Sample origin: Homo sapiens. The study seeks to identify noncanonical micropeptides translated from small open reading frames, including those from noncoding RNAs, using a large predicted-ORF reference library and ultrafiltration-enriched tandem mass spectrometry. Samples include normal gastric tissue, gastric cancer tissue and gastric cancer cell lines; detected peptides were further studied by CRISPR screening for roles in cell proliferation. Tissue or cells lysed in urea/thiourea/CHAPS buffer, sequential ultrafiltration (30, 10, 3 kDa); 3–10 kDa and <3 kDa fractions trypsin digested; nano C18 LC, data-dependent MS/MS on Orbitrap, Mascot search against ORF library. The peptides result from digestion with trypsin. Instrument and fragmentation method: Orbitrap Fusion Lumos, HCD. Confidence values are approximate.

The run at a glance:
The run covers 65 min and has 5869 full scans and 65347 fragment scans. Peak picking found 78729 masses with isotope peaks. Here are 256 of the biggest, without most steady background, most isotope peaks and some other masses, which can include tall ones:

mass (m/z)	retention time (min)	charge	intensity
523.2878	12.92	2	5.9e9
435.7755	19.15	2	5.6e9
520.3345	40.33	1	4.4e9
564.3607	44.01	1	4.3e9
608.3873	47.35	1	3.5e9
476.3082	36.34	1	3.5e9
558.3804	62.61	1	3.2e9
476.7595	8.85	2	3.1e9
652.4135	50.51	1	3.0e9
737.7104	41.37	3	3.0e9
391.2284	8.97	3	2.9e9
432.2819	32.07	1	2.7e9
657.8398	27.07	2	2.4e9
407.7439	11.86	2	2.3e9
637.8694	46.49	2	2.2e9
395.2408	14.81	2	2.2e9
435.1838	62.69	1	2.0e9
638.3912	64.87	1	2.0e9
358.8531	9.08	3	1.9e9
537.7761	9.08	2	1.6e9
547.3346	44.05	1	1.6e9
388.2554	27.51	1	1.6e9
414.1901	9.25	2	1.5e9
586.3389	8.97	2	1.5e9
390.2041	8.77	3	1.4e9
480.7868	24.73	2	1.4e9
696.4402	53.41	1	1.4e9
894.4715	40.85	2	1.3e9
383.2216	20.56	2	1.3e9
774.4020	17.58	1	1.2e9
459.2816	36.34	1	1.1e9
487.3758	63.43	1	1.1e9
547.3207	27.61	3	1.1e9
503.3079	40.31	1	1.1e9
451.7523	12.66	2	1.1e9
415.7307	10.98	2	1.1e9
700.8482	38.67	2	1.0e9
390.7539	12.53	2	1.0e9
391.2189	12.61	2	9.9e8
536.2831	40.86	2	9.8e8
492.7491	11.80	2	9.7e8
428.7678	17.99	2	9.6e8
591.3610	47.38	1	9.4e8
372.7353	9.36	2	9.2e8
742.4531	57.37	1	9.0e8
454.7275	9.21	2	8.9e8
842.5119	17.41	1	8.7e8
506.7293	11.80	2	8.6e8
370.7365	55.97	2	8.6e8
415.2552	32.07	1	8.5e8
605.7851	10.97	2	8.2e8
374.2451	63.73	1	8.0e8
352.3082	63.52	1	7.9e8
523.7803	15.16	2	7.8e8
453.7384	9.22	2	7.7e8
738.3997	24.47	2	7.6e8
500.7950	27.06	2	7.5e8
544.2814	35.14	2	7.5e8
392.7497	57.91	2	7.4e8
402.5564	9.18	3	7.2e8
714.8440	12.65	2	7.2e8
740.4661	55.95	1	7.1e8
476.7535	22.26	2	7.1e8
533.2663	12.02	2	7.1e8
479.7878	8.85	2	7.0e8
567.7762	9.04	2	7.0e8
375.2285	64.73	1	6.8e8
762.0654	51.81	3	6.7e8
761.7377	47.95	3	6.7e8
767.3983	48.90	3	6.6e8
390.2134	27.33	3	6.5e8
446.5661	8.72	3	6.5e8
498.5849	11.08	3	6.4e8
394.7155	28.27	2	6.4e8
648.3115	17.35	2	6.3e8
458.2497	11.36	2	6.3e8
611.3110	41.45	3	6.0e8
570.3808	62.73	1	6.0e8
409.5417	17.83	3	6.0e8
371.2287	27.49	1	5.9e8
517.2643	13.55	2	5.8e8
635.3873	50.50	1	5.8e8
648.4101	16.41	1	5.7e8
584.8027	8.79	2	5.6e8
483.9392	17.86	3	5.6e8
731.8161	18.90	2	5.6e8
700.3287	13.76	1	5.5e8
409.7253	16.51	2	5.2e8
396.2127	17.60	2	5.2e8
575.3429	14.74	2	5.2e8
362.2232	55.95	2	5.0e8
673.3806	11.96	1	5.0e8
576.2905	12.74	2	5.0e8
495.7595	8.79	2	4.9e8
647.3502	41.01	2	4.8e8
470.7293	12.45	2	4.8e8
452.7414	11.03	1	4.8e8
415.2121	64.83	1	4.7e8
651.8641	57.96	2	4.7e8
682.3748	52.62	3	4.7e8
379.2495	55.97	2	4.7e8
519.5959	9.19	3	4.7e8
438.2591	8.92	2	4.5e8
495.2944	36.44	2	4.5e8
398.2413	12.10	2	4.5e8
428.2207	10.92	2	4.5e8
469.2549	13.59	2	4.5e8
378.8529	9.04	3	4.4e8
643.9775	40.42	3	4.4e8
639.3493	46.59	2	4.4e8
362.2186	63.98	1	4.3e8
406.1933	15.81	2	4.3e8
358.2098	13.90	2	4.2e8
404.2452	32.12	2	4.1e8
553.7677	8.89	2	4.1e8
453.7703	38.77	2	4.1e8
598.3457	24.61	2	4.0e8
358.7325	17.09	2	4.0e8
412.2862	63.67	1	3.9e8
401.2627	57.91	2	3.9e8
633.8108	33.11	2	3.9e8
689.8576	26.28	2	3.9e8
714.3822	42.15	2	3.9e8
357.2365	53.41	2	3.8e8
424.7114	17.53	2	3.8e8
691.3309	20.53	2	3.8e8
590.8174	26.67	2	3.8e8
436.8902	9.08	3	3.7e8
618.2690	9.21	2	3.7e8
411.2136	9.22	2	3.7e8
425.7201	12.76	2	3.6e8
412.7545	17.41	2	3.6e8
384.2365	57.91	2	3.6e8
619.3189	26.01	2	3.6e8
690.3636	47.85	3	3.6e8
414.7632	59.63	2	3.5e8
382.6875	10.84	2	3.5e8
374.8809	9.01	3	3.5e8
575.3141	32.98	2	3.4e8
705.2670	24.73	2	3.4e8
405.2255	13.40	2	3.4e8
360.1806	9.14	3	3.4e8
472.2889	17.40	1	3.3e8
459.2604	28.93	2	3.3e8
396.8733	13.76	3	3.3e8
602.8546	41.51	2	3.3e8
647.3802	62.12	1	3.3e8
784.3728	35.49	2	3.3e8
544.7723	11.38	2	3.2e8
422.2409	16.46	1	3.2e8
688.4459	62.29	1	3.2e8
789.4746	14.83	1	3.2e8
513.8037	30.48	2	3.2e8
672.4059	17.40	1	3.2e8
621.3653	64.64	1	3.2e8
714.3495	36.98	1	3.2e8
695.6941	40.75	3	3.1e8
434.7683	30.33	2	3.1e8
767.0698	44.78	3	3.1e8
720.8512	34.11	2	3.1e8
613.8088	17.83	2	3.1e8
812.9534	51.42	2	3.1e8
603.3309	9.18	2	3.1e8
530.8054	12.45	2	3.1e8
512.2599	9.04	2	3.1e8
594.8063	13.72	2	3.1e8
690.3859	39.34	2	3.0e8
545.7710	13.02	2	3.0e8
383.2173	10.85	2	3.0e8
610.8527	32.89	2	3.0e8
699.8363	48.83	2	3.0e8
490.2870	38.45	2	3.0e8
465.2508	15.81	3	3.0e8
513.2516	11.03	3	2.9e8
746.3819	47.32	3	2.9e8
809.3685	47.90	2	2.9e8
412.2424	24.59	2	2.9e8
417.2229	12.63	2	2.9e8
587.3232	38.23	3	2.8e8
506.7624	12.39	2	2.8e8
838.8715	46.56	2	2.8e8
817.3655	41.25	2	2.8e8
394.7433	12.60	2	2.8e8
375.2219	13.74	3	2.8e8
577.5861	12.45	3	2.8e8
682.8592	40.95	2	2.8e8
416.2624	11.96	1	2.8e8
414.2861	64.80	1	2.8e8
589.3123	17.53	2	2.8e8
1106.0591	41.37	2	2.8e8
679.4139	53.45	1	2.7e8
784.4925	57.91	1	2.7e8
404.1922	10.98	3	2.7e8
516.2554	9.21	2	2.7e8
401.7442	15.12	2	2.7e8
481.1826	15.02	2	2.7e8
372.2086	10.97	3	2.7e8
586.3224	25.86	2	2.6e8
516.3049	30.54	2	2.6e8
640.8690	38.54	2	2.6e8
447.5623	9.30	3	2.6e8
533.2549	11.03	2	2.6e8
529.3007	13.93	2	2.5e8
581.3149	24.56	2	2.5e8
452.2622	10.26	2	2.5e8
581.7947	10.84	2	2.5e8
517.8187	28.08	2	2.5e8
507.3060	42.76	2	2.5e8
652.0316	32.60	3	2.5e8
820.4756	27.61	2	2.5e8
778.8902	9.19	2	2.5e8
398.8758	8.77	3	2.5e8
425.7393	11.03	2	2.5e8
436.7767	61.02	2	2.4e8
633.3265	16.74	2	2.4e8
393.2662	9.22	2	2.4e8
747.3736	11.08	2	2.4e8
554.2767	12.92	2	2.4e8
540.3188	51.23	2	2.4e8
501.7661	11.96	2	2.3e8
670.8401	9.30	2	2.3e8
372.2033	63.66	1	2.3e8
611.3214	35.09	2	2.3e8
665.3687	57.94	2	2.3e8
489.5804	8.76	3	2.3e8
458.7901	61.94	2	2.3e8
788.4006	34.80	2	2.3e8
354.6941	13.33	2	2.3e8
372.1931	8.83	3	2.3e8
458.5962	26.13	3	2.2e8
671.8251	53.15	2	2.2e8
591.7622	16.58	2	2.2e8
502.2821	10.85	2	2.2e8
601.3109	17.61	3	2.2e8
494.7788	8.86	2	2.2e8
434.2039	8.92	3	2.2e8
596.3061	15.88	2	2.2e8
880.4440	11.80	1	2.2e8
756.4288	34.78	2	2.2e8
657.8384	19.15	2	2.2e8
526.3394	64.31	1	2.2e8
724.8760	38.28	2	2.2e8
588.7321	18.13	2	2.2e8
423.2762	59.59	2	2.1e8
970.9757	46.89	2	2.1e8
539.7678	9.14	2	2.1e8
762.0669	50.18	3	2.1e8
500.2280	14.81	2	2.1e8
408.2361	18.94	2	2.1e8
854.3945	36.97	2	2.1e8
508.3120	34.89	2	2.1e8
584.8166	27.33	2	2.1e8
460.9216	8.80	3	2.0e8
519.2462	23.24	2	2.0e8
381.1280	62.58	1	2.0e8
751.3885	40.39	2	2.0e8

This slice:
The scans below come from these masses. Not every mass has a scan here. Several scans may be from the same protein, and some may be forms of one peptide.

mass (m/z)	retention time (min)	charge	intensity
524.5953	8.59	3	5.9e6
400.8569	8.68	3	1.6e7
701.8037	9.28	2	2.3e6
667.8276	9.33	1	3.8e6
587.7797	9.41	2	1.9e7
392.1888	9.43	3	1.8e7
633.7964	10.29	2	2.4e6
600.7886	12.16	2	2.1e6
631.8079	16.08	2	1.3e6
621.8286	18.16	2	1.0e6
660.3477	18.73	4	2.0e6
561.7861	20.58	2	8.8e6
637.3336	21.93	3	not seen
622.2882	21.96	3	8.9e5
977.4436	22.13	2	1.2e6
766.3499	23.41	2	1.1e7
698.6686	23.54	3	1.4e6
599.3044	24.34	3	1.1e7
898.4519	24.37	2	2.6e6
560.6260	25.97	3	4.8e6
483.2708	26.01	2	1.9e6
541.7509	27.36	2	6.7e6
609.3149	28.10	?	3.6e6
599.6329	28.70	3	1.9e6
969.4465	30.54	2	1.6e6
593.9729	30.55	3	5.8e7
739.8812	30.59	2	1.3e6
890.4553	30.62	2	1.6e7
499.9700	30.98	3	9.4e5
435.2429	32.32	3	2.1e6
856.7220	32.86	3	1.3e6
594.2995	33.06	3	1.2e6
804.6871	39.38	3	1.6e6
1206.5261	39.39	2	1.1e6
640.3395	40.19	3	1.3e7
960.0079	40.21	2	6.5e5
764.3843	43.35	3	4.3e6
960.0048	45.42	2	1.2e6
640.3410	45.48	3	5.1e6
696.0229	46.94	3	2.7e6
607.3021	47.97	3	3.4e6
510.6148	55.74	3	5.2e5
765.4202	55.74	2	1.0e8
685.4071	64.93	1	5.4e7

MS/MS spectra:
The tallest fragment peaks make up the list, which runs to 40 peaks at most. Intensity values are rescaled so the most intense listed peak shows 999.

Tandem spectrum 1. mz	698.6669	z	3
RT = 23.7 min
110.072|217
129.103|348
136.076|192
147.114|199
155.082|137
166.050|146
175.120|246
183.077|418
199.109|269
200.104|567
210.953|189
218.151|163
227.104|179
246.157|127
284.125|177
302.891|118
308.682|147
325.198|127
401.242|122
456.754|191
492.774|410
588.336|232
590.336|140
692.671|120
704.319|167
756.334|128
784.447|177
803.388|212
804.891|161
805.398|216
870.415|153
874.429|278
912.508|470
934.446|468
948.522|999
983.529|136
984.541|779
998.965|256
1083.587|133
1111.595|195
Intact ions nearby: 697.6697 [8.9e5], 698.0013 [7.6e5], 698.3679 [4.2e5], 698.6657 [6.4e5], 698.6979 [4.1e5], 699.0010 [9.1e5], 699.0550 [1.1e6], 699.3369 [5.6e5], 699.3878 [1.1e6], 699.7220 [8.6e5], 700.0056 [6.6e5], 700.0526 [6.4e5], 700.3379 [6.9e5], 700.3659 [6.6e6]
Fragment matches:
m/z 934.446: y18^2+
m/z 199.109: a2
m/z 998.965: y19^2+
m/z 175.120: y1
m/z 805.398: y15^2+ isotope
m/z 227.104: b2
m/z 284.125: b3
m/z 804.891: y15^2+
m/z 870.415: y16^2+
m/z 590.336: y5
m/z 692.671: p-18^3+
Suggested sequence: PEGAMSVVSVETSDDGTTRR (90%)
From: Catenin delta-1 (CTNND1, O60716)

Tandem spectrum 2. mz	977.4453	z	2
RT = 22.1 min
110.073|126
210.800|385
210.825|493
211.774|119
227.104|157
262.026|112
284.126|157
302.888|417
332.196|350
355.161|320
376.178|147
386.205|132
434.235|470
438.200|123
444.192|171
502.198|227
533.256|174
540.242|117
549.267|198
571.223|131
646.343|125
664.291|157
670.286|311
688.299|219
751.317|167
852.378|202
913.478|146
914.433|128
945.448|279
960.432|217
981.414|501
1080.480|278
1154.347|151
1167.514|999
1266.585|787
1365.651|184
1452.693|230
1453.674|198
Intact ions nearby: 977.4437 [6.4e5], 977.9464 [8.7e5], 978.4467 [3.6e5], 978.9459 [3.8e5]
Fragment matches:
m/z 1167.514: y11
m/z 1266.585: y12
m/z 981.414: y9
m/z 434.235: y4
m/z 355.161: b4
m/z 670.286: b7-18
m/z 945.448: p-64^2+
m/z 1080.480: y10
m/z 1452.693: y14
m/z 502.198: b5
m/z 688.299: b7
m/z 852.378: y8
m/z 549.267: y5
m/z 1365.651: y13
m/z 751.317: y7
m/z 227.104: b2
m/z 284.126: b3
m/z 664.291: y6
m/z 571.223: b6-18
m/z 438.200: b5-64
Suggested sequence: PEGAM(ox)SVVSVETSDDGTTR (99%)
From: Catenin delta-1 (CTNND1, O60716)

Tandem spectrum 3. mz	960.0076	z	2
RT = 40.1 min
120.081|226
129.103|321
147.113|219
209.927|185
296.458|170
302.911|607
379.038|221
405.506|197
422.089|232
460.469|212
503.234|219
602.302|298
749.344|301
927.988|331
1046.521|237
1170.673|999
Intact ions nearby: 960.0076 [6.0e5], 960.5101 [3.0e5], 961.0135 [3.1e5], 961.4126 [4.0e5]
Fragment matches:
m/z 1170.673: y11
m/z 129.103: y1-18
m/z 749.344: b6
m/z 602.302: b5
m/z 1046.521: b9
m/z 147.113: y1
m/z 503.234: b4
Suggested sequence: MNKEVM(ox)PSIQSLDALVK (90%)
From: Gastrokine-1 (GKN1, Q9NS71)

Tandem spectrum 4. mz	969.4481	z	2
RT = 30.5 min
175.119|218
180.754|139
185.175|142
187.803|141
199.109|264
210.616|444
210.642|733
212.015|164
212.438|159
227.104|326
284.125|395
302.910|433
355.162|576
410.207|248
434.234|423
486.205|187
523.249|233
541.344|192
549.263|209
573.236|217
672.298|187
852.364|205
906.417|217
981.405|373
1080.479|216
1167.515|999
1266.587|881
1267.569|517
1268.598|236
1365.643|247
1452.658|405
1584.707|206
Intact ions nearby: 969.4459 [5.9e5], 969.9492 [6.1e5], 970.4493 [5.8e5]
Compared with scan 2, the neutral mass is about 15.99 Da lighter. Recurring here: that scan's y4, y5, y8, y9, y10, y11, y12 and y13. Moved by the same mass: scan 2's b5 to 486.205, b7 to 672.298.
Fragment matches:
m/z 1167.515: y11
m/z 1266.587: y12
m/z 355.162: b4
m/z 434.234: y4
m/z 1452.658: y14
m/z 284.125: b3
m/z 981.405: y9
m/z 227.104: b2
m/z 199.109: a2
m/z 1365.643: y13
m/z 175.119: y1
m/z 573.236: b6
m/z 1080.479: y10
m/z 549.263: y5
m/z 852.364: y8
m/z 486.205: b5
m/z 672.298: b7
Suggested sequence: PEGAMSVVSVETSDDGTTR (99%)
From: Catenin delta-1 (CTNND1, O60716)

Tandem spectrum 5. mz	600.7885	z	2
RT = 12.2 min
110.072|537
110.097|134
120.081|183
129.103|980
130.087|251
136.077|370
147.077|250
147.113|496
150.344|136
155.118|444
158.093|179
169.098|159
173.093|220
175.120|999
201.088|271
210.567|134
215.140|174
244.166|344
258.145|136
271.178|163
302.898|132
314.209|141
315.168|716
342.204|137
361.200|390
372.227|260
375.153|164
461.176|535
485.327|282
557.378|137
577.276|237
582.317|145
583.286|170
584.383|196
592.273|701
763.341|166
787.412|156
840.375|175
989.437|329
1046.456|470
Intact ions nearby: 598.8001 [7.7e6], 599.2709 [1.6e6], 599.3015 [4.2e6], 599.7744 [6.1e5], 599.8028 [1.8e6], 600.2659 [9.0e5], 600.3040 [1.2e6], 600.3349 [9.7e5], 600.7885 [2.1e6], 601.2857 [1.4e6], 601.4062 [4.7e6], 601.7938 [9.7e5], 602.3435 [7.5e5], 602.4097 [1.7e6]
Fragment matches:
m/z 175.120: y1
m/z 592.273: p-17^2+
m/z 1046.456: y9
m/z 155.118: b1
m/z 361.200: y2
m/z 989.437: y8
m/z 577.276: y4
m/z 158.093: y1-17
m/z 840.375: b8
m/z 763.341: y6
Suggested sequence: (+26)-KGPEADSEWR (90%)
From: Eukaryotic translation initiation factor 3 subunit A (EIF3A, Q14152)

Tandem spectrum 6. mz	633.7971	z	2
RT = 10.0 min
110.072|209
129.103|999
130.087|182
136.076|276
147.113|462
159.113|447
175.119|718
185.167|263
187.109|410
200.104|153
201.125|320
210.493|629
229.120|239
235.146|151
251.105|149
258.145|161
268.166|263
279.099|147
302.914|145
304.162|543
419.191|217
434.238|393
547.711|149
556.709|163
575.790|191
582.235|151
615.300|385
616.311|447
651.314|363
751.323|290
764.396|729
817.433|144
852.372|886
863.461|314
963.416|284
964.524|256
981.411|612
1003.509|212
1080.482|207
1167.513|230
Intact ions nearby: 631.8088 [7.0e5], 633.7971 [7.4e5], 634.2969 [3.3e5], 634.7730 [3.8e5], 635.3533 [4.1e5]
Against scan 4, the neutral mass is about 671.30 Da lighter. The peaks in common include scan 4's y1, y4, y8, y9, y10 and y11.
Fragment matches:
m/z 852.372: y8
m/z 175.119: y1
m/z 981.411: y9
m/z 159.113: a2
m/z 187.109: b2
m/z 434.238: y4
m/z 751.323: y7
m/z 268.166: b3-18
m/z 1167.513: y11
m/z 1080.482: y10
Suggested sequence: VSVETSDDGTTR (99%)
From: Catenin delta-1 (CTNND1, O60716)

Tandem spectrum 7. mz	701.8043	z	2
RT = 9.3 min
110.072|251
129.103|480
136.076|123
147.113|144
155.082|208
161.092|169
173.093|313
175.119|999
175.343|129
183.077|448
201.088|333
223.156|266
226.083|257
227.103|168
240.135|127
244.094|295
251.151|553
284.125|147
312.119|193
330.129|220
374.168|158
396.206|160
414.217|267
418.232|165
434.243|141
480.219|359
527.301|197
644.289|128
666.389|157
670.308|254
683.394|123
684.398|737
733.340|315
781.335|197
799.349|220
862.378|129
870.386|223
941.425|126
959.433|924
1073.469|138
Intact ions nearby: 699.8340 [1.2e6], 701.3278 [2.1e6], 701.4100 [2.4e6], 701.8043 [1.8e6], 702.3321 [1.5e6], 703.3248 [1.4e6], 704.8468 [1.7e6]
Fragment matches:
m/z 959.433: y9
m/z 183.077: b2-18
m/z 480.219: y9^2+
m/z 201.088: b2
m/z 733.340: y7
m/z 173.093: a2
m/z 670.308: internal-PEGEEK
m/z 330.129: b3
m/z 312.119: b3-18
m/z 161.092: y2
m/z 418.232: y4
m/z 284.125: internal-PEG
m/z 1073.469: y10
m/z 862.378: y8
m/z 941.425: y9-18
Suggested sequence: EAENPEGEEKEAA (99%)
From: Hepatoma-derived growth factor (HDGF, P51858)

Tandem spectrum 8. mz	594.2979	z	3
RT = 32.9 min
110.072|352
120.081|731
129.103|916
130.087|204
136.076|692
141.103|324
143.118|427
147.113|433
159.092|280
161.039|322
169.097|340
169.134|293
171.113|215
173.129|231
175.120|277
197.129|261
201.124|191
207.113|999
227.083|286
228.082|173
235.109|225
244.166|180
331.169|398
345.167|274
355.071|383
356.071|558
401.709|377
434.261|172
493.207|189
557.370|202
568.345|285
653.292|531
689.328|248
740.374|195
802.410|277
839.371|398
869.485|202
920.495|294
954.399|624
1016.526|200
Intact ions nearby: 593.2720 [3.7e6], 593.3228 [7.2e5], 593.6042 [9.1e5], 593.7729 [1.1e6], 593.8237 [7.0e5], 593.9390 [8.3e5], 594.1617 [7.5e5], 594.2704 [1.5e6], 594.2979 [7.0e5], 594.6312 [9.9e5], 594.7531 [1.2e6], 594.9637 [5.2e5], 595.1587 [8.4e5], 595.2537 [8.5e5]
Fragment matches:
m/z 129.103: y1-18
m/z 136.076: imm(Y)
m/z 147.113: y1
m/z 143.118: a2
m/z 171.113: b2
m/z 130.087: y1-17
m/z 1016.526: y9
m/z 740.374: y13^2+
Suggested sequence: GLMYSVNPN(deam)KVDDLSK (65%)
From: Gastrokine-1 (GKN1, Q9NS71), if the peptide is right

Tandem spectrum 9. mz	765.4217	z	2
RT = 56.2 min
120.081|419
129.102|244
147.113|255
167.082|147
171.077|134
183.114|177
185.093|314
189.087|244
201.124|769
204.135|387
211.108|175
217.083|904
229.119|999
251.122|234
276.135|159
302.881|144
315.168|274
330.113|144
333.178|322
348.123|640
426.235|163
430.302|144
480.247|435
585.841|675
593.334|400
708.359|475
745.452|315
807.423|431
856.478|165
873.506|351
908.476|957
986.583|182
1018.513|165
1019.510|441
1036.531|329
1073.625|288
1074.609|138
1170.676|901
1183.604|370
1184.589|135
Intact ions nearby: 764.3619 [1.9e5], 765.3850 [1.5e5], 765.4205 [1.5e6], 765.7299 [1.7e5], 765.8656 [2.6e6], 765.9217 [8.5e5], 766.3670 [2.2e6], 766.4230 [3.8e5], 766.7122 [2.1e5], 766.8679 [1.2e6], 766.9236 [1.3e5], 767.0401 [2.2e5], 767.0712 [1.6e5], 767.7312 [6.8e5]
Fragment matches:
m/z 229.119: b2
m/z 1170.676: y11
m/z 201.124: a2
m/z 585.841: y11^2+
m/z 873.506: y8
m/z 745.452: y7
m/z 1073.625: y10
m/z 147.113: y1
m/z 129.102: y1-18
m/z 986.583: y9
m/z 211.108: b2-18
m/z 856.478: y8-17
m/z 426.235: internal-PSIQ
m/z 430.302: y4
Suggested sequence: EVMPSIQSLDALVK (99%)
From: Gastrokine-1 (GKN1, Q9NS71)
Looks chimeric with: TDMFQTVDLFEGK [z=2] - y2 204.135, b2 217.083, y3 333.178, b3 348.123, y4 480.247, y5 593.334, y6 708.359, y7 807.423, y8 908.476, y9 1036.531, y10 1183.604

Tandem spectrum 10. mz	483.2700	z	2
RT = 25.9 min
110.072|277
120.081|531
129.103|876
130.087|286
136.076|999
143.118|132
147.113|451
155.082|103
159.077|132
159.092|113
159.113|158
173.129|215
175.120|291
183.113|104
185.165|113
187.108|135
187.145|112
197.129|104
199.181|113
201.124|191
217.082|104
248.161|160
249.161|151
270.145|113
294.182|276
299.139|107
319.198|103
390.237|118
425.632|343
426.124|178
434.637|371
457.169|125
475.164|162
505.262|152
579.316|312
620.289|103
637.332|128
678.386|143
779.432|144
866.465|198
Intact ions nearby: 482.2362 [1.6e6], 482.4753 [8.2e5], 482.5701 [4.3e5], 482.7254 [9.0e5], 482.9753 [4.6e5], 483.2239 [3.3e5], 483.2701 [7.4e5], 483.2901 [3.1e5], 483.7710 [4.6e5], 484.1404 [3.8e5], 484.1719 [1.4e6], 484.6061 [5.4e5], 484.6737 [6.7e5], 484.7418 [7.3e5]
Fragment matches:
m/z 129.103: y1-18
m/z 120.081: imm(F)
m/z 147.113: y1
m/z 130.087: y1-17
m/z 173.129: a2
m/z 866.465: y8
m/z 201.124: b2
m/z 678.386: y6
m/z 270.145: b3-18
m/z 183.113: b2-18
Suggested sequence: VTSFAELAK (80%)

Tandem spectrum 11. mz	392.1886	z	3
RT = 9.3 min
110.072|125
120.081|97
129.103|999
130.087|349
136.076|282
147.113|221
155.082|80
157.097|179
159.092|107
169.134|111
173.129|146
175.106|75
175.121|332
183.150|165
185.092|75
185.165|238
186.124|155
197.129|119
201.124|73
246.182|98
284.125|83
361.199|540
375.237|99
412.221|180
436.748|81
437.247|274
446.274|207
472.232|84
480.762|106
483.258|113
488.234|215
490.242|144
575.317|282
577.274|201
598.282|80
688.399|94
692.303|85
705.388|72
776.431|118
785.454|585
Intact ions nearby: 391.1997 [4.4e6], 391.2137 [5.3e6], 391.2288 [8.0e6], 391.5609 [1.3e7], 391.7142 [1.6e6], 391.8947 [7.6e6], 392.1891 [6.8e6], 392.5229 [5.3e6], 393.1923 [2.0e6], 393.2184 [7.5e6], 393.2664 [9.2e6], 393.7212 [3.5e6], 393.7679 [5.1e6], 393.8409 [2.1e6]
Compared with scan 5, this peptide measures about 26.02 Da lighter. The peaks in common include scan 5's y1, y2 and y4.
Fragment matches:
m/z 361.199: y2
m/z 175.121: y1
m/z 577.274: y4
m/z 412.221: b4
m/z 186.124: b2
m/z 490.242: y3
m/z 483.258: b5
m/z 159.092: imm(W)
m/z 692.303: y5
m/z 472.232: y3-18
m/z 284.125: internal-GPE
m/z 598.282: b6
Suggested sequence: KGPEADSEWR (99%)
From: Eukaryotic translation initiation factor 3 subunit A (EIF3A, Q14152)

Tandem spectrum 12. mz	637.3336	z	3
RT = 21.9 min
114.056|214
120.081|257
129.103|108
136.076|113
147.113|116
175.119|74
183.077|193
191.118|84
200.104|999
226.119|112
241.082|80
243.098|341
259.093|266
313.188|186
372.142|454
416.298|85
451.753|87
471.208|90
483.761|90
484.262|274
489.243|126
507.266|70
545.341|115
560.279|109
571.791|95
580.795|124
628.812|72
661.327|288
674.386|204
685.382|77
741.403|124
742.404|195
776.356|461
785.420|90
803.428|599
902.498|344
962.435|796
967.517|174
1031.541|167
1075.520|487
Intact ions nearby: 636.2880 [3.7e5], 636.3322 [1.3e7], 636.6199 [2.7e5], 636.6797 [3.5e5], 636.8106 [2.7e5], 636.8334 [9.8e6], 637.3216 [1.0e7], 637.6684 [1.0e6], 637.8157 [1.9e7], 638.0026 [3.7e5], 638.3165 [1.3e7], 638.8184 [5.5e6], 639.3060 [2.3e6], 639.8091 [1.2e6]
Fragment matches:
m/z 962.435: y8
m/z 1075.520: y9
m/z 776.356: y7
m/z 661.327: y6
m/z 489.243: y4
m/z 560.279: y5
m/z 175.119: y1
Suggested sequence: GQRIHLQLWDTAGQER picked at isotope +2 (55%); or GQ(deam)RIHLQLWDTAGQER picked at isotope +1 (20%); or GQRIHLQ(deam)LWDTAGQER picked at isotope +1 (10%)
From: Ras-related protein Rab-27A (RAB27A, P51159)

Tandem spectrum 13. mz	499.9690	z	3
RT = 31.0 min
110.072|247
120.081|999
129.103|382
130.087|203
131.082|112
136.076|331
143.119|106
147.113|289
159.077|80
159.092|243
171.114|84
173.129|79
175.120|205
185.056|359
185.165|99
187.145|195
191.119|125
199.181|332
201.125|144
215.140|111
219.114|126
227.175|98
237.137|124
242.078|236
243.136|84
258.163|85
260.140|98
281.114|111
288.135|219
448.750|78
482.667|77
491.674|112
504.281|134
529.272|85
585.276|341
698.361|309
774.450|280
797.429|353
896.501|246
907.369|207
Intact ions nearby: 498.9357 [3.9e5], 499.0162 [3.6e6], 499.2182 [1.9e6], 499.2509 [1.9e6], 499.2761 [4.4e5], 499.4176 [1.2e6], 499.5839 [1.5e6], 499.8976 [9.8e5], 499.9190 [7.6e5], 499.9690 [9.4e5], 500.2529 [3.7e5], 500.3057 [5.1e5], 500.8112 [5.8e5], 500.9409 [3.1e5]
Fragment matches:
m/z 129.103: y1-18
m/z 199.181: a2
m/z 147.113: y1
m/z 774.450: y6
m/z 130.087: y1-17
m/z 227.175: b2
Suggested sequence: LLEVGIVKEEQLK (45%)
From: Eukaryotic translation initiation factor 1b (EIF1B, O60739), if the peptide is right

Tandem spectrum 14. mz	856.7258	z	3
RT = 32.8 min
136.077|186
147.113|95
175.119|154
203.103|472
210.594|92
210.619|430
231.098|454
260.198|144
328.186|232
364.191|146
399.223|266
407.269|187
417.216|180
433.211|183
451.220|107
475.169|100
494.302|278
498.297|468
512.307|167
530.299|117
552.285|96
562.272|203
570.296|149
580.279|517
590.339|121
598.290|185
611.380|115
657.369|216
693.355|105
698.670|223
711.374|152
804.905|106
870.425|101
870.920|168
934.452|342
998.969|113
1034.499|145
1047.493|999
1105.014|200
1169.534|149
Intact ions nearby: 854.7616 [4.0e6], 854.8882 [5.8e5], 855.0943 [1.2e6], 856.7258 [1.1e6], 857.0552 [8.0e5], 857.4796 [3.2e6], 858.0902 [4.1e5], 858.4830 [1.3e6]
Relative to scan 1, the neutral mass is about 474.18 Da heavier. The peaks in common include scan 1's y1, y5, y15^2+, y16^2+, y18^2+ and y19^2+.
Fragment matches:
m/z 1047.493: y20^2+
m/z 203.103: a2
m/z 231.098: b2
m/z 934.452: y18^2+
m/z 1105.014: y21^2+
m/z 417.216: internal-MSVV
m/z 870.920: y16^2+ isotope
m/z 175.119: y1
m/z 1169.534: y22^2+
m/z 590.339: y5
m/z 998.969: y19^2+
m/z 804.905: y15^2+
m/z 870.425: y16^2+
m/z 475.169: b4
Suggested sequence: TEEDPEGAMSVVSVETSDDGTTRR (90%)
From: Catenin delta-1 (CTNND1, O60716)

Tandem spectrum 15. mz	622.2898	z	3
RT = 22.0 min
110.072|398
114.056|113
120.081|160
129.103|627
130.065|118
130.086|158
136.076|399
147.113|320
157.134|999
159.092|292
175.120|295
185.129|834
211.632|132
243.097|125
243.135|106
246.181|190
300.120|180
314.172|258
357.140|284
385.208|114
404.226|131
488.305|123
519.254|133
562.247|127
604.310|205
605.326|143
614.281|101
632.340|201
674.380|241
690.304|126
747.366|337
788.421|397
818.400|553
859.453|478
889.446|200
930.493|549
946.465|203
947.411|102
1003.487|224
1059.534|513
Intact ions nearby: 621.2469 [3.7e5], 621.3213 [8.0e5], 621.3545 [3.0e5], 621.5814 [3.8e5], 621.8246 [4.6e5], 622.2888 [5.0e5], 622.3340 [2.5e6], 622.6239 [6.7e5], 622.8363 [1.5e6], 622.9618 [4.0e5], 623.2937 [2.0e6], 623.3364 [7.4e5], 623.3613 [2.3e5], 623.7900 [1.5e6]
Fragment matches:
m/z 175.120: y1
m/z 159.092: imm(W)
m/z 562.247: y4
m/z 690.304: y5
m/z 947.411: y7
Suggested sequence: IKDM(ox)DLWEQQEEER (90%)
From: Eukaryotic translation initiation factor 3 subunit A (EIF3A, Q14152)
Looks chimeric with: ALEAANGELEVK [z=2] - y1 147.113, b2 185.129, y2 246.181, b3 314.172, b4 385.208, y4 488.305, y8 859.453, y9 930.493, y10 1059.534

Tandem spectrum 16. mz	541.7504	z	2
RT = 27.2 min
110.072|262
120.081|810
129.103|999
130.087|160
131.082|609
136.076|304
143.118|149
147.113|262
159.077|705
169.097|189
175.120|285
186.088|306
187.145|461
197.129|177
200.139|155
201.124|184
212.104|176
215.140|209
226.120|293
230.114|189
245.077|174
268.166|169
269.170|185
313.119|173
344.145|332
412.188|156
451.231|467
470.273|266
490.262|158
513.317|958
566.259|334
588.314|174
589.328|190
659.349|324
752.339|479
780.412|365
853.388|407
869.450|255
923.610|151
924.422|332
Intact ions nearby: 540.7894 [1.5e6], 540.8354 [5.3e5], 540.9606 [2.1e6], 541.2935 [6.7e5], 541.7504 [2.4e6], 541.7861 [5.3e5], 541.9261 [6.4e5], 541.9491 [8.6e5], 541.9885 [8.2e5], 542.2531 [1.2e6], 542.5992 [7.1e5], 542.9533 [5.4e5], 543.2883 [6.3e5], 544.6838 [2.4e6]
Fragment matches:
m/z 120.081: imm(F)
m/z 159.077: b2
m/z 131.082: a2
m/z 752.339: y5
m/z 451.231: y3
m/z 853.388: y6
m/z 566.259: y4
m/z 924.422: y7
m/z 230.114: b3
m/z 212.104: b3-18
Suggested sequence: SAATWDERF (99%)
From: Spectrin beta chain, non-erythrocytic 1 (SPTBN1, Q01082)

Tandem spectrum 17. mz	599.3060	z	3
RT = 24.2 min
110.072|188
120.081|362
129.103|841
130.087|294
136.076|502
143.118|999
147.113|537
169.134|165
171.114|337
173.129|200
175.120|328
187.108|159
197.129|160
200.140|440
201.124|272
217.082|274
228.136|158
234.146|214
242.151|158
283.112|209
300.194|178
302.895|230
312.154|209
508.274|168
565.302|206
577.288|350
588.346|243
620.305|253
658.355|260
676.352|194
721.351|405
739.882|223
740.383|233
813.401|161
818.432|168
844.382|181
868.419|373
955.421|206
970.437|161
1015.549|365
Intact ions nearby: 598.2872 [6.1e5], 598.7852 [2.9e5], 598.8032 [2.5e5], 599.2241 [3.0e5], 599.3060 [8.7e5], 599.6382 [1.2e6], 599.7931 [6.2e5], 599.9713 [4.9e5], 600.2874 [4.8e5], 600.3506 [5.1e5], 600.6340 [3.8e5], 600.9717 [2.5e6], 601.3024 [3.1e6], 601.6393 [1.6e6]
Fragment matches:
m/z 143.118: a2
m/z 129.103: y1-18
m/z 147.113: y1
m/z 136.076: imm(Y)
m/z 1015.549: y9
m/z 577.288: y5
m/z 171.114: b2
m/z 130.087: y1-17
m/z 201.124: internal-LS
m/z 658.355: y12^2+
m/z 740.383: y13^2+ isotope
m/z 739.882: y13^2+
m/z 234.146: y2
m/z 565.302: y10^2+
m/z 173.129: internal-LS-28
m/z 676.352: y6
m/z 508.274: y9^2+
m/z 813.401: y14^2+
m/z 187.108: internal-SV
Suggested sequence: GLM(ox)YSVNPNKVDDLSK (99%)
From: Gastrokine-1 (GKN1, Q9NS71)

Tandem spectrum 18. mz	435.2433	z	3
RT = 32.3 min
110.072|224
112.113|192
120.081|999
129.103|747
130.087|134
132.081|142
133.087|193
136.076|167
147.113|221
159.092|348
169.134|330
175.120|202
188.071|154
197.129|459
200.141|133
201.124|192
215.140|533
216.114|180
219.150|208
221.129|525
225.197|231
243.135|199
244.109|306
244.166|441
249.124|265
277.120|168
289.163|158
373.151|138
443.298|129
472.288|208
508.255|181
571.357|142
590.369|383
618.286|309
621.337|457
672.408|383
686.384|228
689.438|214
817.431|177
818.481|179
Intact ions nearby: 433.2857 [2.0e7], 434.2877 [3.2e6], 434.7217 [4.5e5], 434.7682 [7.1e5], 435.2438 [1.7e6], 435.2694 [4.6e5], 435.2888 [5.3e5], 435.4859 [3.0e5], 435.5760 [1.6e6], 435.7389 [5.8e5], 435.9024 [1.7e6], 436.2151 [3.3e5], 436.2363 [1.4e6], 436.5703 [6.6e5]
Fragment matches:
m/z 120.081: imm(F)
m/z 129.103: y1-18
m/z 215.140: a2
m/z 244.166: y2
m/z 590.369: y5
m/z 672.408: y6-17
m/z 159.092: imm(W)
m/z 147.113: y1
m/z 689.438: y6
m/z 243.135: b2
m/z 818.481: y7
m/z 373.151: internal-EGW
m/z 130.087: y1-17
m/z 443.298: y4
Suggested sequence: LEGWEVFAKPK (99%)
From: NADH dehydrogenase [ubiquinone] 1 alpha subcomplex subunit 11 (NDUFA11, Q86Y39)

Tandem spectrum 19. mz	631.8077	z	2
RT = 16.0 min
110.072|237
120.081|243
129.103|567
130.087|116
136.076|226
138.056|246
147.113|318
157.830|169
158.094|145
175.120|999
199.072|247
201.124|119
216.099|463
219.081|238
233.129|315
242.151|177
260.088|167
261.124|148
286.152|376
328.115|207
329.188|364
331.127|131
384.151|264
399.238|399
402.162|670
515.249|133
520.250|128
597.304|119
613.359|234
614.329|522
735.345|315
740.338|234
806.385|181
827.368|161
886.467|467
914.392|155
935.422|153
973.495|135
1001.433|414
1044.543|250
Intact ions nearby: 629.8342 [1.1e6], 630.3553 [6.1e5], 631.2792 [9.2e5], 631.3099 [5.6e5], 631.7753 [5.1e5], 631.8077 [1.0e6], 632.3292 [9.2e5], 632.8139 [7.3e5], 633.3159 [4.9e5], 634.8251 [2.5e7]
Fragment matches:
m/z 175.120: y1
m/z 886.467: y8
m/z 1044.543: y10
m/z 219.081: b2
m/z 158.094: y1-17
m/z 973.495: y9
Suggested sequence: AM(ox)ASPESGLEVR (90%)
From: Segment polarity protein dishevelled homolog DVL-3 (DVL3, Q92997)

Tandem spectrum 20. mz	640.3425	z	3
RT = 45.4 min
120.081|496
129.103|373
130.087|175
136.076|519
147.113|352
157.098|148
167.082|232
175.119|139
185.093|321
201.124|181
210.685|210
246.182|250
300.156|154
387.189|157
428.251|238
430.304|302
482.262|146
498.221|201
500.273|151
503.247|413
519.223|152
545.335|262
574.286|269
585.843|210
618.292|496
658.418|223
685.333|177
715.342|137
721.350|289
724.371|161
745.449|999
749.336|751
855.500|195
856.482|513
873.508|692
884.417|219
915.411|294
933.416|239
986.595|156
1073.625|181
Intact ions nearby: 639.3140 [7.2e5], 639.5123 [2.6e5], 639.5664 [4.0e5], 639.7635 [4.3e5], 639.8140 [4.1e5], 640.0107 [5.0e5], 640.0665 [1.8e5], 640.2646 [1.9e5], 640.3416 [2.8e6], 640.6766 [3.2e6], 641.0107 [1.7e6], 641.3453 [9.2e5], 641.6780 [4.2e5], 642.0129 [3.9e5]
Compared with scan 9, this peptide measures about 389.18 Da heavier. Shared peaks include scan 9's y1, y4, y7, y8, y9, y10 and y11^2+. Shifted by that mass: that scan's b2 to 618.292 (b5 here).
Fragment matches:
m/z 745.449: y7
m/z 749.336: b6
m/z 873.508: y8
m/z 856.482: y8-17
m/z 618.292: b5
m/z 129.103: y1-18
m/z 147.113: y1
m/z 185.093: internal-PS
m/z 430.304: y4
m/z 915.411: b8-18
m/z 545.335: y5
m/z 246.182: y2
m/z 933.416: b8
m/z 428.251: y8-18^2+
m/z 167.082: internal-PS-18
m/z 658.418: y6
m/z 585.843: y11^2+
m/z 855.500: y8-18
m/z 1073.625: y10
m/z 201.124: internal-SI
m/z 685.333: b6-64
m/z 130.087: y1-17
m/z 387.189: internal-SLDA
m/z 986.595: y9
m/z 300.156: internal-LDA
m/z 519.223: b4
m/z 157.098: internal-PS-28
Suggested sequence: M(ox)NKEVMPSIQSLDALVK (99%)
From: Gastrokine-1 (GKN1, Q9NS71)

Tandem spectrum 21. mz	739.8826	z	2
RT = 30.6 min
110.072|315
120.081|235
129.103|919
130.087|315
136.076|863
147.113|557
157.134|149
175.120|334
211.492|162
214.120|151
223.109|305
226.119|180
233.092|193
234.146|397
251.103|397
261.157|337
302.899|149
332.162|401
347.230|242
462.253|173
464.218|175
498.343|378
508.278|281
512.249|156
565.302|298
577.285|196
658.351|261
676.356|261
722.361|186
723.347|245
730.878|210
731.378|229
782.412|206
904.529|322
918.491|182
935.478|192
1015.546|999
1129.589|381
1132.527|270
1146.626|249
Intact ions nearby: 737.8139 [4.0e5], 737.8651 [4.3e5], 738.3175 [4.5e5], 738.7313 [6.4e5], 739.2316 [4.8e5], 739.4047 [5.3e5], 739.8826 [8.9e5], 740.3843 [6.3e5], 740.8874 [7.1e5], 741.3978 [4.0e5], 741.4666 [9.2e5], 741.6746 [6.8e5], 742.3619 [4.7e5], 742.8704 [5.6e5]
Against scan 17, this peptide measures about 317.15 Da lighter. Shared peaks include scan 17's y1, y2, y5, y6, y9, y9^2+, y10^2+ and y12^2+.
Fragment matches:
m/z 1015.546: y9
m/z 129.103: y1-18
m/z 136.076: imm(Y)
m/z 147.113: y1
m/z 332.162: b3-18
m/z 234.146: y2
m/z 251.103: b2
m/z 1129.589: y10
m/z 130.087: y1-17
m/z 223.109: a2
m/z 565.302: y10^2+
m/z 508.278: y9^2+
m/z 1132.527: b10
m/z 676.356: y6
m/z 658.351: y12^2+
m/z 347.230: y3
m/z 731.378: p-17^2+
m/z 730.878: p-18^2+
m/z 577.285: y5
m/z 233.092: b2-18
m/z 918.491: y8
m/z 464.218: b4
m/z 462.253: y4
m/z 214.120: internal-VN
Suggested sequence: YSVNPNKVDDLSK (99%)
From: Gastrokine-1 (GKN1, Q9NS71)

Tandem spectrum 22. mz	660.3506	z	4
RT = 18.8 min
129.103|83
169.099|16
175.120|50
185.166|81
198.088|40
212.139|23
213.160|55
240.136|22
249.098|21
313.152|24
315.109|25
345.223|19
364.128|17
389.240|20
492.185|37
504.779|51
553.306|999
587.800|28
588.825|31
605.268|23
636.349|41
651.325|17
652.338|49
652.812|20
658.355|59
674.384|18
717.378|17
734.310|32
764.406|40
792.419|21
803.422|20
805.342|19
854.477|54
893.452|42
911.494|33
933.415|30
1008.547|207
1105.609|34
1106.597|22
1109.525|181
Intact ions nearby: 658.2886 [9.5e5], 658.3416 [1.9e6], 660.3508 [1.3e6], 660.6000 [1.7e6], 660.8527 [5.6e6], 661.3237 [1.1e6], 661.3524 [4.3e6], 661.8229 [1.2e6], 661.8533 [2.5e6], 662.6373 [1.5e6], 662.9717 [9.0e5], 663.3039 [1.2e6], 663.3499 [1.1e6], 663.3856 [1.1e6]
Fragment matches:
m/z 175.120: y1
m/z 911.494: y16-18^2+
m/z 803.422: y6
m/z 674.384: y5
Suggested sequence: VAEKEELEQGSRPAPTLEEEKIR (60%)
From: SH2 domain-containing protein 4A (SH2D4A, Q9H788), if the peptide is right
Looks chimeric with: VLTDEQYQAVR [z=2] - b2 213.160, y3 345.223, y5 636.349, y6 764.406, y7 893.452, y9 1109.525

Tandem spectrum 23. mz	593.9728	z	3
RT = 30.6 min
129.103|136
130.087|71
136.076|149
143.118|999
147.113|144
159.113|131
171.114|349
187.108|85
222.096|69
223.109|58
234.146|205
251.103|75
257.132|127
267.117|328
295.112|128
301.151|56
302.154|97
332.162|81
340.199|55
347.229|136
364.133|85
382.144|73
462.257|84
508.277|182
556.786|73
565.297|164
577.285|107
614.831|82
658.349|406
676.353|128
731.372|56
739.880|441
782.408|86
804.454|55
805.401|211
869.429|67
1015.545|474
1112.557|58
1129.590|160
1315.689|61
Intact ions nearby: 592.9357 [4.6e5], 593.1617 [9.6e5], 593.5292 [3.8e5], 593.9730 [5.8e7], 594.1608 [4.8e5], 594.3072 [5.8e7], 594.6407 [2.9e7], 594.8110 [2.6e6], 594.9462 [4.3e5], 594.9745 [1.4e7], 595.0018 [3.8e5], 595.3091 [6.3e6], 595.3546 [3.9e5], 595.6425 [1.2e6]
Relative to scan 17, the neutral mass is about 16.00 Da lighter. Recurring here: that scan's y2, y5, y6, y9, y9^2+, y10^2+, y12^2+ and y13^2+. Moved by the same mass, divided by the ion's charge: scan 17's y14^2+ to 805.401.
Fragment matches:
m/z 143.118: a2
m/z 1015.545: y9
m/z 739.880: y13^2+
m/z 658.349: y12^2+
m/z 171.114: b2
m/z 267.117: internal-MY-28
m/z 805.401: y14^2+
m/z 234.146: y2
m/z 508.277: y9^2+
m/z 565.297: y10^2+
m/z 1129.590: y10
m/z 136.076: imm(Y)
m/z 147.113: y1
m/z 129.103: y1-18
m/z 347.229: y3
m/z 159.113: internal-SV-28
m/z 676.353: y6
m/z 295.112: internal-MY
m/z 577.285: y5
m/z 302.154: b3
m/z 364.133: internal-MYS-18
m/z 187.108: internal-SV
m/z 462.257: y4
m/z 614.831: y11^2+
m/z 251.103: internal-YS
m/z 382.144: internal-MYS
m/z 556.786: y10-17^2+
m/z 130.087: y1-17
m/z 1315.689: y12
m/z 1112.557: y10-17
m/z 223.109: internal-YS-28
m/z 301.151: internal-SVN
m/z 731.372: y13-17^2+
m/z 340.199: internal-PNK
m/z 804.454: y7
Suggested sequence: GLMYSVNPNKVDDLSK (99%)
From: Gastrokine-1 (GKN1, Q9NS71)

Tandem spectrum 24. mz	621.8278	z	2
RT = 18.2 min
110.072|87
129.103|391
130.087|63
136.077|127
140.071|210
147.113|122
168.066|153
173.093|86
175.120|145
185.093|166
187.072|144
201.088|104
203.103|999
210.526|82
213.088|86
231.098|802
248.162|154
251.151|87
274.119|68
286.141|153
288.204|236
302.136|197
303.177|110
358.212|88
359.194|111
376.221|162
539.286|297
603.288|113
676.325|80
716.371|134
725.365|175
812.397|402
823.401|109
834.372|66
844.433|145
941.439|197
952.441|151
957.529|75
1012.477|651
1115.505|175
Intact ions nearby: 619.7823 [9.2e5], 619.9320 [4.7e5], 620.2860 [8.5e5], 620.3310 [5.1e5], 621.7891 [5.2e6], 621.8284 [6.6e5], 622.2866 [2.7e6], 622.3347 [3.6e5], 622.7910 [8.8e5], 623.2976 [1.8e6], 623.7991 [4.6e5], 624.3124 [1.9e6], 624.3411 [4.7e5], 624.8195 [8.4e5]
Fragment matches:
m/z 286.141: b3
m/z 175.120: y1
m/z 844.433: y7
m/z 187.072: b2
m/z 716.371: y6
m/z 603.288: y5
m/z 303.177: y2
Suggested sequence: GEVIQLQGDQR (90%)
From: Eukaryotic translation initiation factor 1b (EIF1B, O60739) (or a close relative)

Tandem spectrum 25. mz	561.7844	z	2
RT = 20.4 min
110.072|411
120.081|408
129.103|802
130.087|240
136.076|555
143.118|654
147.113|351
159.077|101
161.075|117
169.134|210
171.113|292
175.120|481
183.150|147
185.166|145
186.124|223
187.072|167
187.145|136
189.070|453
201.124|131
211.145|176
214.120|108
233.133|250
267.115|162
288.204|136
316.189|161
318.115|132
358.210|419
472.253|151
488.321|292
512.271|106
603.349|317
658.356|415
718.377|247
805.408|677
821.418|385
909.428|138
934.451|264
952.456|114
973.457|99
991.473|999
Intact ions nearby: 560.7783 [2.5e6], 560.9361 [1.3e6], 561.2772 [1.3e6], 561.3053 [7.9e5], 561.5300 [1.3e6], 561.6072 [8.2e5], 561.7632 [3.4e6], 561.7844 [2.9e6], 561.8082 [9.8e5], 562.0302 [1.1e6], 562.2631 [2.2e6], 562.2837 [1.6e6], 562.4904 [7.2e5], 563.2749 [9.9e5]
Relative to scan 23, this peptide measures about 657.34 Da lighter. Recurring here: that scan's b2 and y1. Shifted by that mass: scan 23's y9 to 358.210 (y3 here), y10 to 472.253 (y4 here), y12 to 658.356 (y6 here).
Fragment matches:
m/z 129.103: y1-18
m/z 143.118: a2
m/z 136.076: imm(Y)
m/z 358.210: y3
m/z 658.356: y6
m/z 821.418: y7
m/z 147.113: y1
m/z 171.113: b2
m/z 934.451: y8-18
m/z 130.087: y1-17
m/z 472.253: y4
m/z 952.456: y8
Suggested sequence: GLMYSVNPNK (99%)
From: Gastrokine-1 (GKN1, Q9NS71)
Looks chimeric with: MGESDDSILR [z=2] - y1 175.120, b2 189.070, y2 288.204, b3 318.115, y4 488.321, y5 603.349, y6 718.377, y7 805.408, y9 991.473

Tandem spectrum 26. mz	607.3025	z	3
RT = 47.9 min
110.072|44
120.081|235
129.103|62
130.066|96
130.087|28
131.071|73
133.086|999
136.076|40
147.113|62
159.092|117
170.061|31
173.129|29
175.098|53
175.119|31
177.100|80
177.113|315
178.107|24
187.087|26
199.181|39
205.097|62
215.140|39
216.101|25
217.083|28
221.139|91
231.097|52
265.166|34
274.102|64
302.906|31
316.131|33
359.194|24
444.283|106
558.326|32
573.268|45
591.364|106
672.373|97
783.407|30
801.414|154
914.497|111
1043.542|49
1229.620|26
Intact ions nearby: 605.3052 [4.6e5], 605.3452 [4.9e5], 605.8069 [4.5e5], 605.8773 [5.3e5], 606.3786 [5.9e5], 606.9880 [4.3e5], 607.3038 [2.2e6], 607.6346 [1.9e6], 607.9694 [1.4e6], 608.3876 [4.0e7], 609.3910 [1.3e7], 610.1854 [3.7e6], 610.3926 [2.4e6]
Fragment matches:
m/z 120.081: imm(F)
m/z 801.414: y7
m/z 159.092: imm(W)
m/z 914.497: y8
m/z 444.283: y4
m/z 672.373: y6
m/z 177.100: a2
m/z 274.102: internal-SEG
m/z 129.103: y1-18
m/z 147.113: y1
m/z 205.097: b2
m/z 1043.542: y9
m/z 573.268: b6-18
m/z 558.326: y5
m/z 783.407: y7-18
m/z 130.087: y1-17
m/z 187.087: b2-18
m/z 1229.620: y10
Suggested sequence: GFSEGLWEIENNPTVK (99%)
From: Hepatoma-derived growth factor (HDGF, P51858)

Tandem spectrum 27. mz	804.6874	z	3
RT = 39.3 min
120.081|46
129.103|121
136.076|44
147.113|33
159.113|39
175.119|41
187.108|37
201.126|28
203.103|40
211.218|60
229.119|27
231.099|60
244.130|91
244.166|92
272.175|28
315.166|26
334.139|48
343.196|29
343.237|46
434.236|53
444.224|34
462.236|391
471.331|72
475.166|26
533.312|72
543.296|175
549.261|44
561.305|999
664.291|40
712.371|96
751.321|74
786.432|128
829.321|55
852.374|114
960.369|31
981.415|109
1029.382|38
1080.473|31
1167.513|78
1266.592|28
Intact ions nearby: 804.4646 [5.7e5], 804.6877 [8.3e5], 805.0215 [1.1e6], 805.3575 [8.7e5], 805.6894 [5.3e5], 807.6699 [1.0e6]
Compared with scan 14, the neutral mass is about 156.12 Da lighter. Recurring here: scan 14's b2, b4 and y1.
Fragment matches:
m/z 852.374: y8
m/z 981.415: y9
m/z 1167.513: y11
m/z 751.321: y7
m/z 231.099: b2
m/z 829.321: b8
m/z 434.236: y4
m/z 549.261: y5
m/z 175.119: y1
m/z 664.291: y6
m/z 203.103: a2
m/z 1029.382: b10-18
m/z 1080.473: y10
m/z 960.369: b9
m/z 1266.592: y12
m/z 475.166: b4
Suggested sequence: TEEDPEGAMSVVSVETSDDGTTR (99%)
From: Catenin delta-1 (CTNND1, O60716)

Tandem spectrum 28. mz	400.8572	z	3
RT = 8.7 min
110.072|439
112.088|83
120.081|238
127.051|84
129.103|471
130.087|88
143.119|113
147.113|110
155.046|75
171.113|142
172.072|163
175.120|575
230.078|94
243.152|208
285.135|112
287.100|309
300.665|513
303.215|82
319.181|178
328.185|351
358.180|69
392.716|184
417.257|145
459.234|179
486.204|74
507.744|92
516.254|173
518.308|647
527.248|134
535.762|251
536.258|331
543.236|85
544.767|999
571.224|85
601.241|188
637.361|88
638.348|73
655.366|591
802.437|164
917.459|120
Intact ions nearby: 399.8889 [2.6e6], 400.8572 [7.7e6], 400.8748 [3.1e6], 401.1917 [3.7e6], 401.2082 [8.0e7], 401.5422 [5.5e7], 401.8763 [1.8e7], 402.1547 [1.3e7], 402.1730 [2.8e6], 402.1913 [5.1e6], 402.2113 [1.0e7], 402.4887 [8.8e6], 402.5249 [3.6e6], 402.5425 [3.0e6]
Fragment matches:
m/z 175.120: y1
m/z 300.665: y5^2+
m/z 243.152: y4^2+
m/z 601.241: b5
m/z 112.088: imm(R-17)
m/z 358.180: y6^2+
Suggested sequence: (+26)-RGMDDDRGPR (30%)
From: Eukaryotic translation initiation factor 3 subunit A (EIF3A, Q14152), if the peptide is right

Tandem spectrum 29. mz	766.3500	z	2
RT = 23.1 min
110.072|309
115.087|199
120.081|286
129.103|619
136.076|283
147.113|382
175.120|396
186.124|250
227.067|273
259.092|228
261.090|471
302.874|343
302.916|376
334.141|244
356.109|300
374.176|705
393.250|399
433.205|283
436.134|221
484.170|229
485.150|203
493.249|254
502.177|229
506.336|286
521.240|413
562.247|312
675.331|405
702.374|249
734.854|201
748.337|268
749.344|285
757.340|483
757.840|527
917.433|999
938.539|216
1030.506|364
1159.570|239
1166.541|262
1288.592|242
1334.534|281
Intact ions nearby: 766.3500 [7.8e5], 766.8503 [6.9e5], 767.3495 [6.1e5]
Fragment matches:
m/z 917.433: y7
m/z 757.840: p-17^2+
m/z 757.340: p-18^2+
m/z 675.331: y5
m/z 175.120: y1
m/z 1030.506: y8
m/z 562.247: y4
m/z 356.109: b3-17
m/z 433.205: y3
m/z 227.067: b2-17
m/z 1288.592: y10
m/z 1159.570: y9
m/z 502.177: b4
m/z 484.170: b4-18
m/z 259.092: internal-EE
m/z 485.150: b4-17
Suggested sequence: QDEEINQIEEER (99%)
From: SH2 domain-containing protein 4A (SH2D4A, Q9H788)

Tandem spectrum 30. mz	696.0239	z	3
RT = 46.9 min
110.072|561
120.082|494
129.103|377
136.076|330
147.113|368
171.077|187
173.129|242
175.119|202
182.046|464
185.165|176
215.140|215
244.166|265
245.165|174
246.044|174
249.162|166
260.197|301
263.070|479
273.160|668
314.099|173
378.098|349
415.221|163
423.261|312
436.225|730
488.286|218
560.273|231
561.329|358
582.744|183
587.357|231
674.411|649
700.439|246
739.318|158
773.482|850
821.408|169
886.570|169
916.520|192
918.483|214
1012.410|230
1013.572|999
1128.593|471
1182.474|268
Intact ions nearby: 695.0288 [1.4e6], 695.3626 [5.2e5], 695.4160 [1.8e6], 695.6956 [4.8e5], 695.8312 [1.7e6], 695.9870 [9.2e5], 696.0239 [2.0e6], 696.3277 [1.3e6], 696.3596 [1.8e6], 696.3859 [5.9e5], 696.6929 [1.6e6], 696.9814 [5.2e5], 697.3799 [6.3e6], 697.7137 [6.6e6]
Fragment matches:
m/z 773.482: y7
m/z 674.411: y6
m/z 110.072: imm(H)
m/z 120.082: imm(F)
m/z 129.103: y1-18
m/z 147.113: y1
m/z 561.329: y5
m/z 260.197: y2
m/z 1182.474: b11-18
m/z 1012.410: b9
m/z 886.570: y8
m/z 415.221: internal-VISD
m/z 739.318: b6
Suggested sequence: DNPHFQSGETSIVISDVLK (90%)
From: Tight junction protein 1 (TJP1, Q07157)
Looks chimeric with: DM(ox)DPSELVEALR [z=2] - y1 175.119, b2 263.070, b3 378.098, y4 488.286, y5 587.357, y6 700.439, y9 1013.572, y10 1128.593

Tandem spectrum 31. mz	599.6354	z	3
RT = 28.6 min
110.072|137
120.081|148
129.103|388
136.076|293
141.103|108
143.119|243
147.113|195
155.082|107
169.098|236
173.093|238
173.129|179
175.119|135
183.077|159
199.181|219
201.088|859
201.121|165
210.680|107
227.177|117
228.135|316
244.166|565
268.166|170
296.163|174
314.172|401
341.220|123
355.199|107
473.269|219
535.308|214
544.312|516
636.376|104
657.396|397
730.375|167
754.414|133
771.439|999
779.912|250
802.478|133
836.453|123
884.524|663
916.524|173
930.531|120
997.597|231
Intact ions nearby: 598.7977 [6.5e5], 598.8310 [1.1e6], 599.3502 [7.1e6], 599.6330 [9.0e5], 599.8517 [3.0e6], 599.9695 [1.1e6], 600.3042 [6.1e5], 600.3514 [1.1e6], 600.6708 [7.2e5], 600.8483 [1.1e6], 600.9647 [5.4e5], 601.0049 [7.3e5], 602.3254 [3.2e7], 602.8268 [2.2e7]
Fragment matches: nothing assigned
Suggested sequence: not identified

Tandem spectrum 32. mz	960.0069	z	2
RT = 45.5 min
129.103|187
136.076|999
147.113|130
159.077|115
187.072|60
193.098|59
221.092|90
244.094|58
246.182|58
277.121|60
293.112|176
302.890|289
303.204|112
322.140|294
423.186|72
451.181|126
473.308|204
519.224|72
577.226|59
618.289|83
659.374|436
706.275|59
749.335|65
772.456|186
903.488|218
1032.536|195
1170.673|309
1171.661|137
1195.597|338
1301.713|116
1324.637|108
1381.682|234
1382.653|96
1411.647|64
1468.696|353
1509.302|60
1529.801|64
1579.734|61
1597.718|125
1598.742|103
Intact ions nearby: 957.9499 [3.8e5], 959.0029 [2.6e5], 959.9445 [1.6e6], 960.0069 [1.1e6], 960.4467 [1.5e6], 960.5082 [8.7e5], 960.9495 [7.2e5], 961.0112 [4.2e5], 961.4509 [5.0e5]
Same precursor as scan 3, but 5 min later. A modification may sit on another residue here, which would move the fragments between the two sites. Recurring here: scan 3's b6, y1 and y11.
Fragment matches:
m/z 1170.673: y11
m/z 129.103: y1-18
m/z 147.113: y1
m/z 1301.713: y12
m/z 618.289: b5
m/z 519.224: b4
m/z 749.335: b6
m/z 246.182: y2
Suggested sequence: M(ox)NKEVMPSIQSLDALVK (90%)
From: Gastrokine-1 (GKN1, Q9NS71)

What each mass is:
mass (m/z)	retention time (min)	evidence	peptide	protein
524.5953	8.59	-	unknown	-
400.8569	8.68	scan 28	(+26)-RGMDDDRGPR (only a guess)	EIF3A, if the peptide is right
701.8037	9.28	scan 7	EAENPEGEEKEAA	HDGF
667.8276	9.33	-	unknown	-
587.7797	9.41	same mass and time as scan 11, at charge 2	KGPEADSEWR	EIF3A
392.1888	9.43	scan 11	KGPEADSEWR	EIF3A
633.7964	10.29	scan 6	VSVETSDDGTTR	CTNND1
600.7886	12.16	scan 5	(+26)-KGPEADSEWR	EIF3A
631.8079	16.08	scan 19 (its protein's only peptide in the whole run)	AM(ox)ASPESGLEVR	DVL3 (rests on one peptide)
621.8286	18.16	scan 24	GEVIQLQGDQR	EIF1B (or a close relative)
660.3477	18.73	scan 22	VAEKEELEQGSRPAPTLEEEKIR (uncertain)	SH2D4A, if the peptide is right
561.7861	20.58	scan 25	GLMYSVNPNK	GKN1
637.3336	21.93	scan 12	GQRIHLQLWDTAGQER picked at isotope +2 (uncertain)	RAB27A
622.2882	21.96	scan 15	IKDM(ox)DLWEQQEEER	EIF3A
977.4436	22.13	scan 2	PEGAM(ox)SVVSVETSDDGTTR	CTNND1
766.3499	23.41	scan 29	QDEEINQIEEER	SH2D4A
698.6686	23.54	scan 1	PEGAMSVVSVETSDDGTTRR	CTNND1
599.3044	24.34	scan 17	GLM(ox)YSVNPNKVDDLSK	GKN1
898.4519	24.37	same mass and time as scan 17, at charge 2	GLM(ox)YSVNPNKVDDLSK	GKN1
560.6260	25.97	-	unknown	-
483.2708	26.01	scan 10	VTSFAELAK (uncertain)	-
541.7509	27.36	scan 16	SAATWDERF	SPTBN1
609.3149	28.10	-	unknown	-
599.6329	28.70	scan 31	unknown	-
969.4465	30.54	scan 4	PEGAMSVVSVETSDDGTTR	CTNND1
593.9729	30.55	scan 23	GLMYSVNPNKVDDLSK	GKN1
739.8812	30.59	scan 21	YSVNPNKVDDLSK	GKN1
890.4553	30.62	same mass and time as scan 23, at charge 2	GLMYSVNPNKVDDLSK	GKN1
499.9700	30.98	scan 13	LLEVGIVKEEQLK (only a guess)	EIF1B, if the peptide is right
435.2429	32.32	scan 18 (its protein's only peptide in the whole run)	LEGWEVFAKPK	NDUFA11 (rests on one peptide)
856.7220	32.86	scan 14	TEEDPEGAMSVVSVETSDDGTTRR	CTNND1
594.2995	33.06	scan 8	GLMYSVNPN(deam)KVDDLSK (uncertain)	GKN1, if the peptide is right
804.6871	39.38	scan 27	TEEDPEGAMSVVSVETSDDGTTR	CTNND1
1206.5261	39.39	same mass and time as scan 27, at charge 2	TEEDPEGAMSVVSVETSDDGTTR	CTNND1
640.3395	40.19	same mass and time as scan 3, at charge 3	MNKEVM(ox)PSIQSLDALVK	GKN1
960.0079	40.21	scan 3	MNKEVM(ox)PSIQSLDALVK	GKN1
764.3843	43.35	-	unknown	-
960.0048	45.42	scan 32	M(ox)NKEVMPSIQSLDALVK	GKN1
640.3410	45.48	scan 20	M(ox)NKEVMPSIQSLDALVK	GKN1
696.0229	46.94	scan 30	DNPHFQSGETSIVISDVLK	TJP1
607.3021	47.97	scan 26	GFSEGLWEIENNPTVK	HDGF
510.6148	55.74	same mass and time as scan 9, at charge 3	EVMPSIQSLDALVK	GKN1
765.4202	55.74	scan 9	EVMPSIQSLDALVK	GKN1
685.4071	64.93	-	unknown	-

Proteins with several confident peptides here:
- Scans 1, 2, 4, 6, 14 and 27: 5 peptides of Catenin delta-1 (CTNND1, O60716). These scans cover residues 113-136 of its 968 residues.
- Scans 3, 9, 17, 20, 21, 23, 25 and 32: 5 peptides of Gastrokine-1 (GKN1, Q9NS71). These scans cover residues 86-102 and 118-133 of its 185 residues. Scan 8 may belong here too.
- Scans 5, 11 and 15: 2 peptides of Eukaryotic translation initiation factor 3 subunit A (EIF3A, Q14152). These scans cover residues 719-732 and 901-910 of its 1382 residues. Scan 28 may belong here too.
- Scans 7 and 26: 2 peptides of Hepatoma-derived growth factor (HDGF, P51858). These scans cover residues 81-96 and 171-183 of its 240 residues.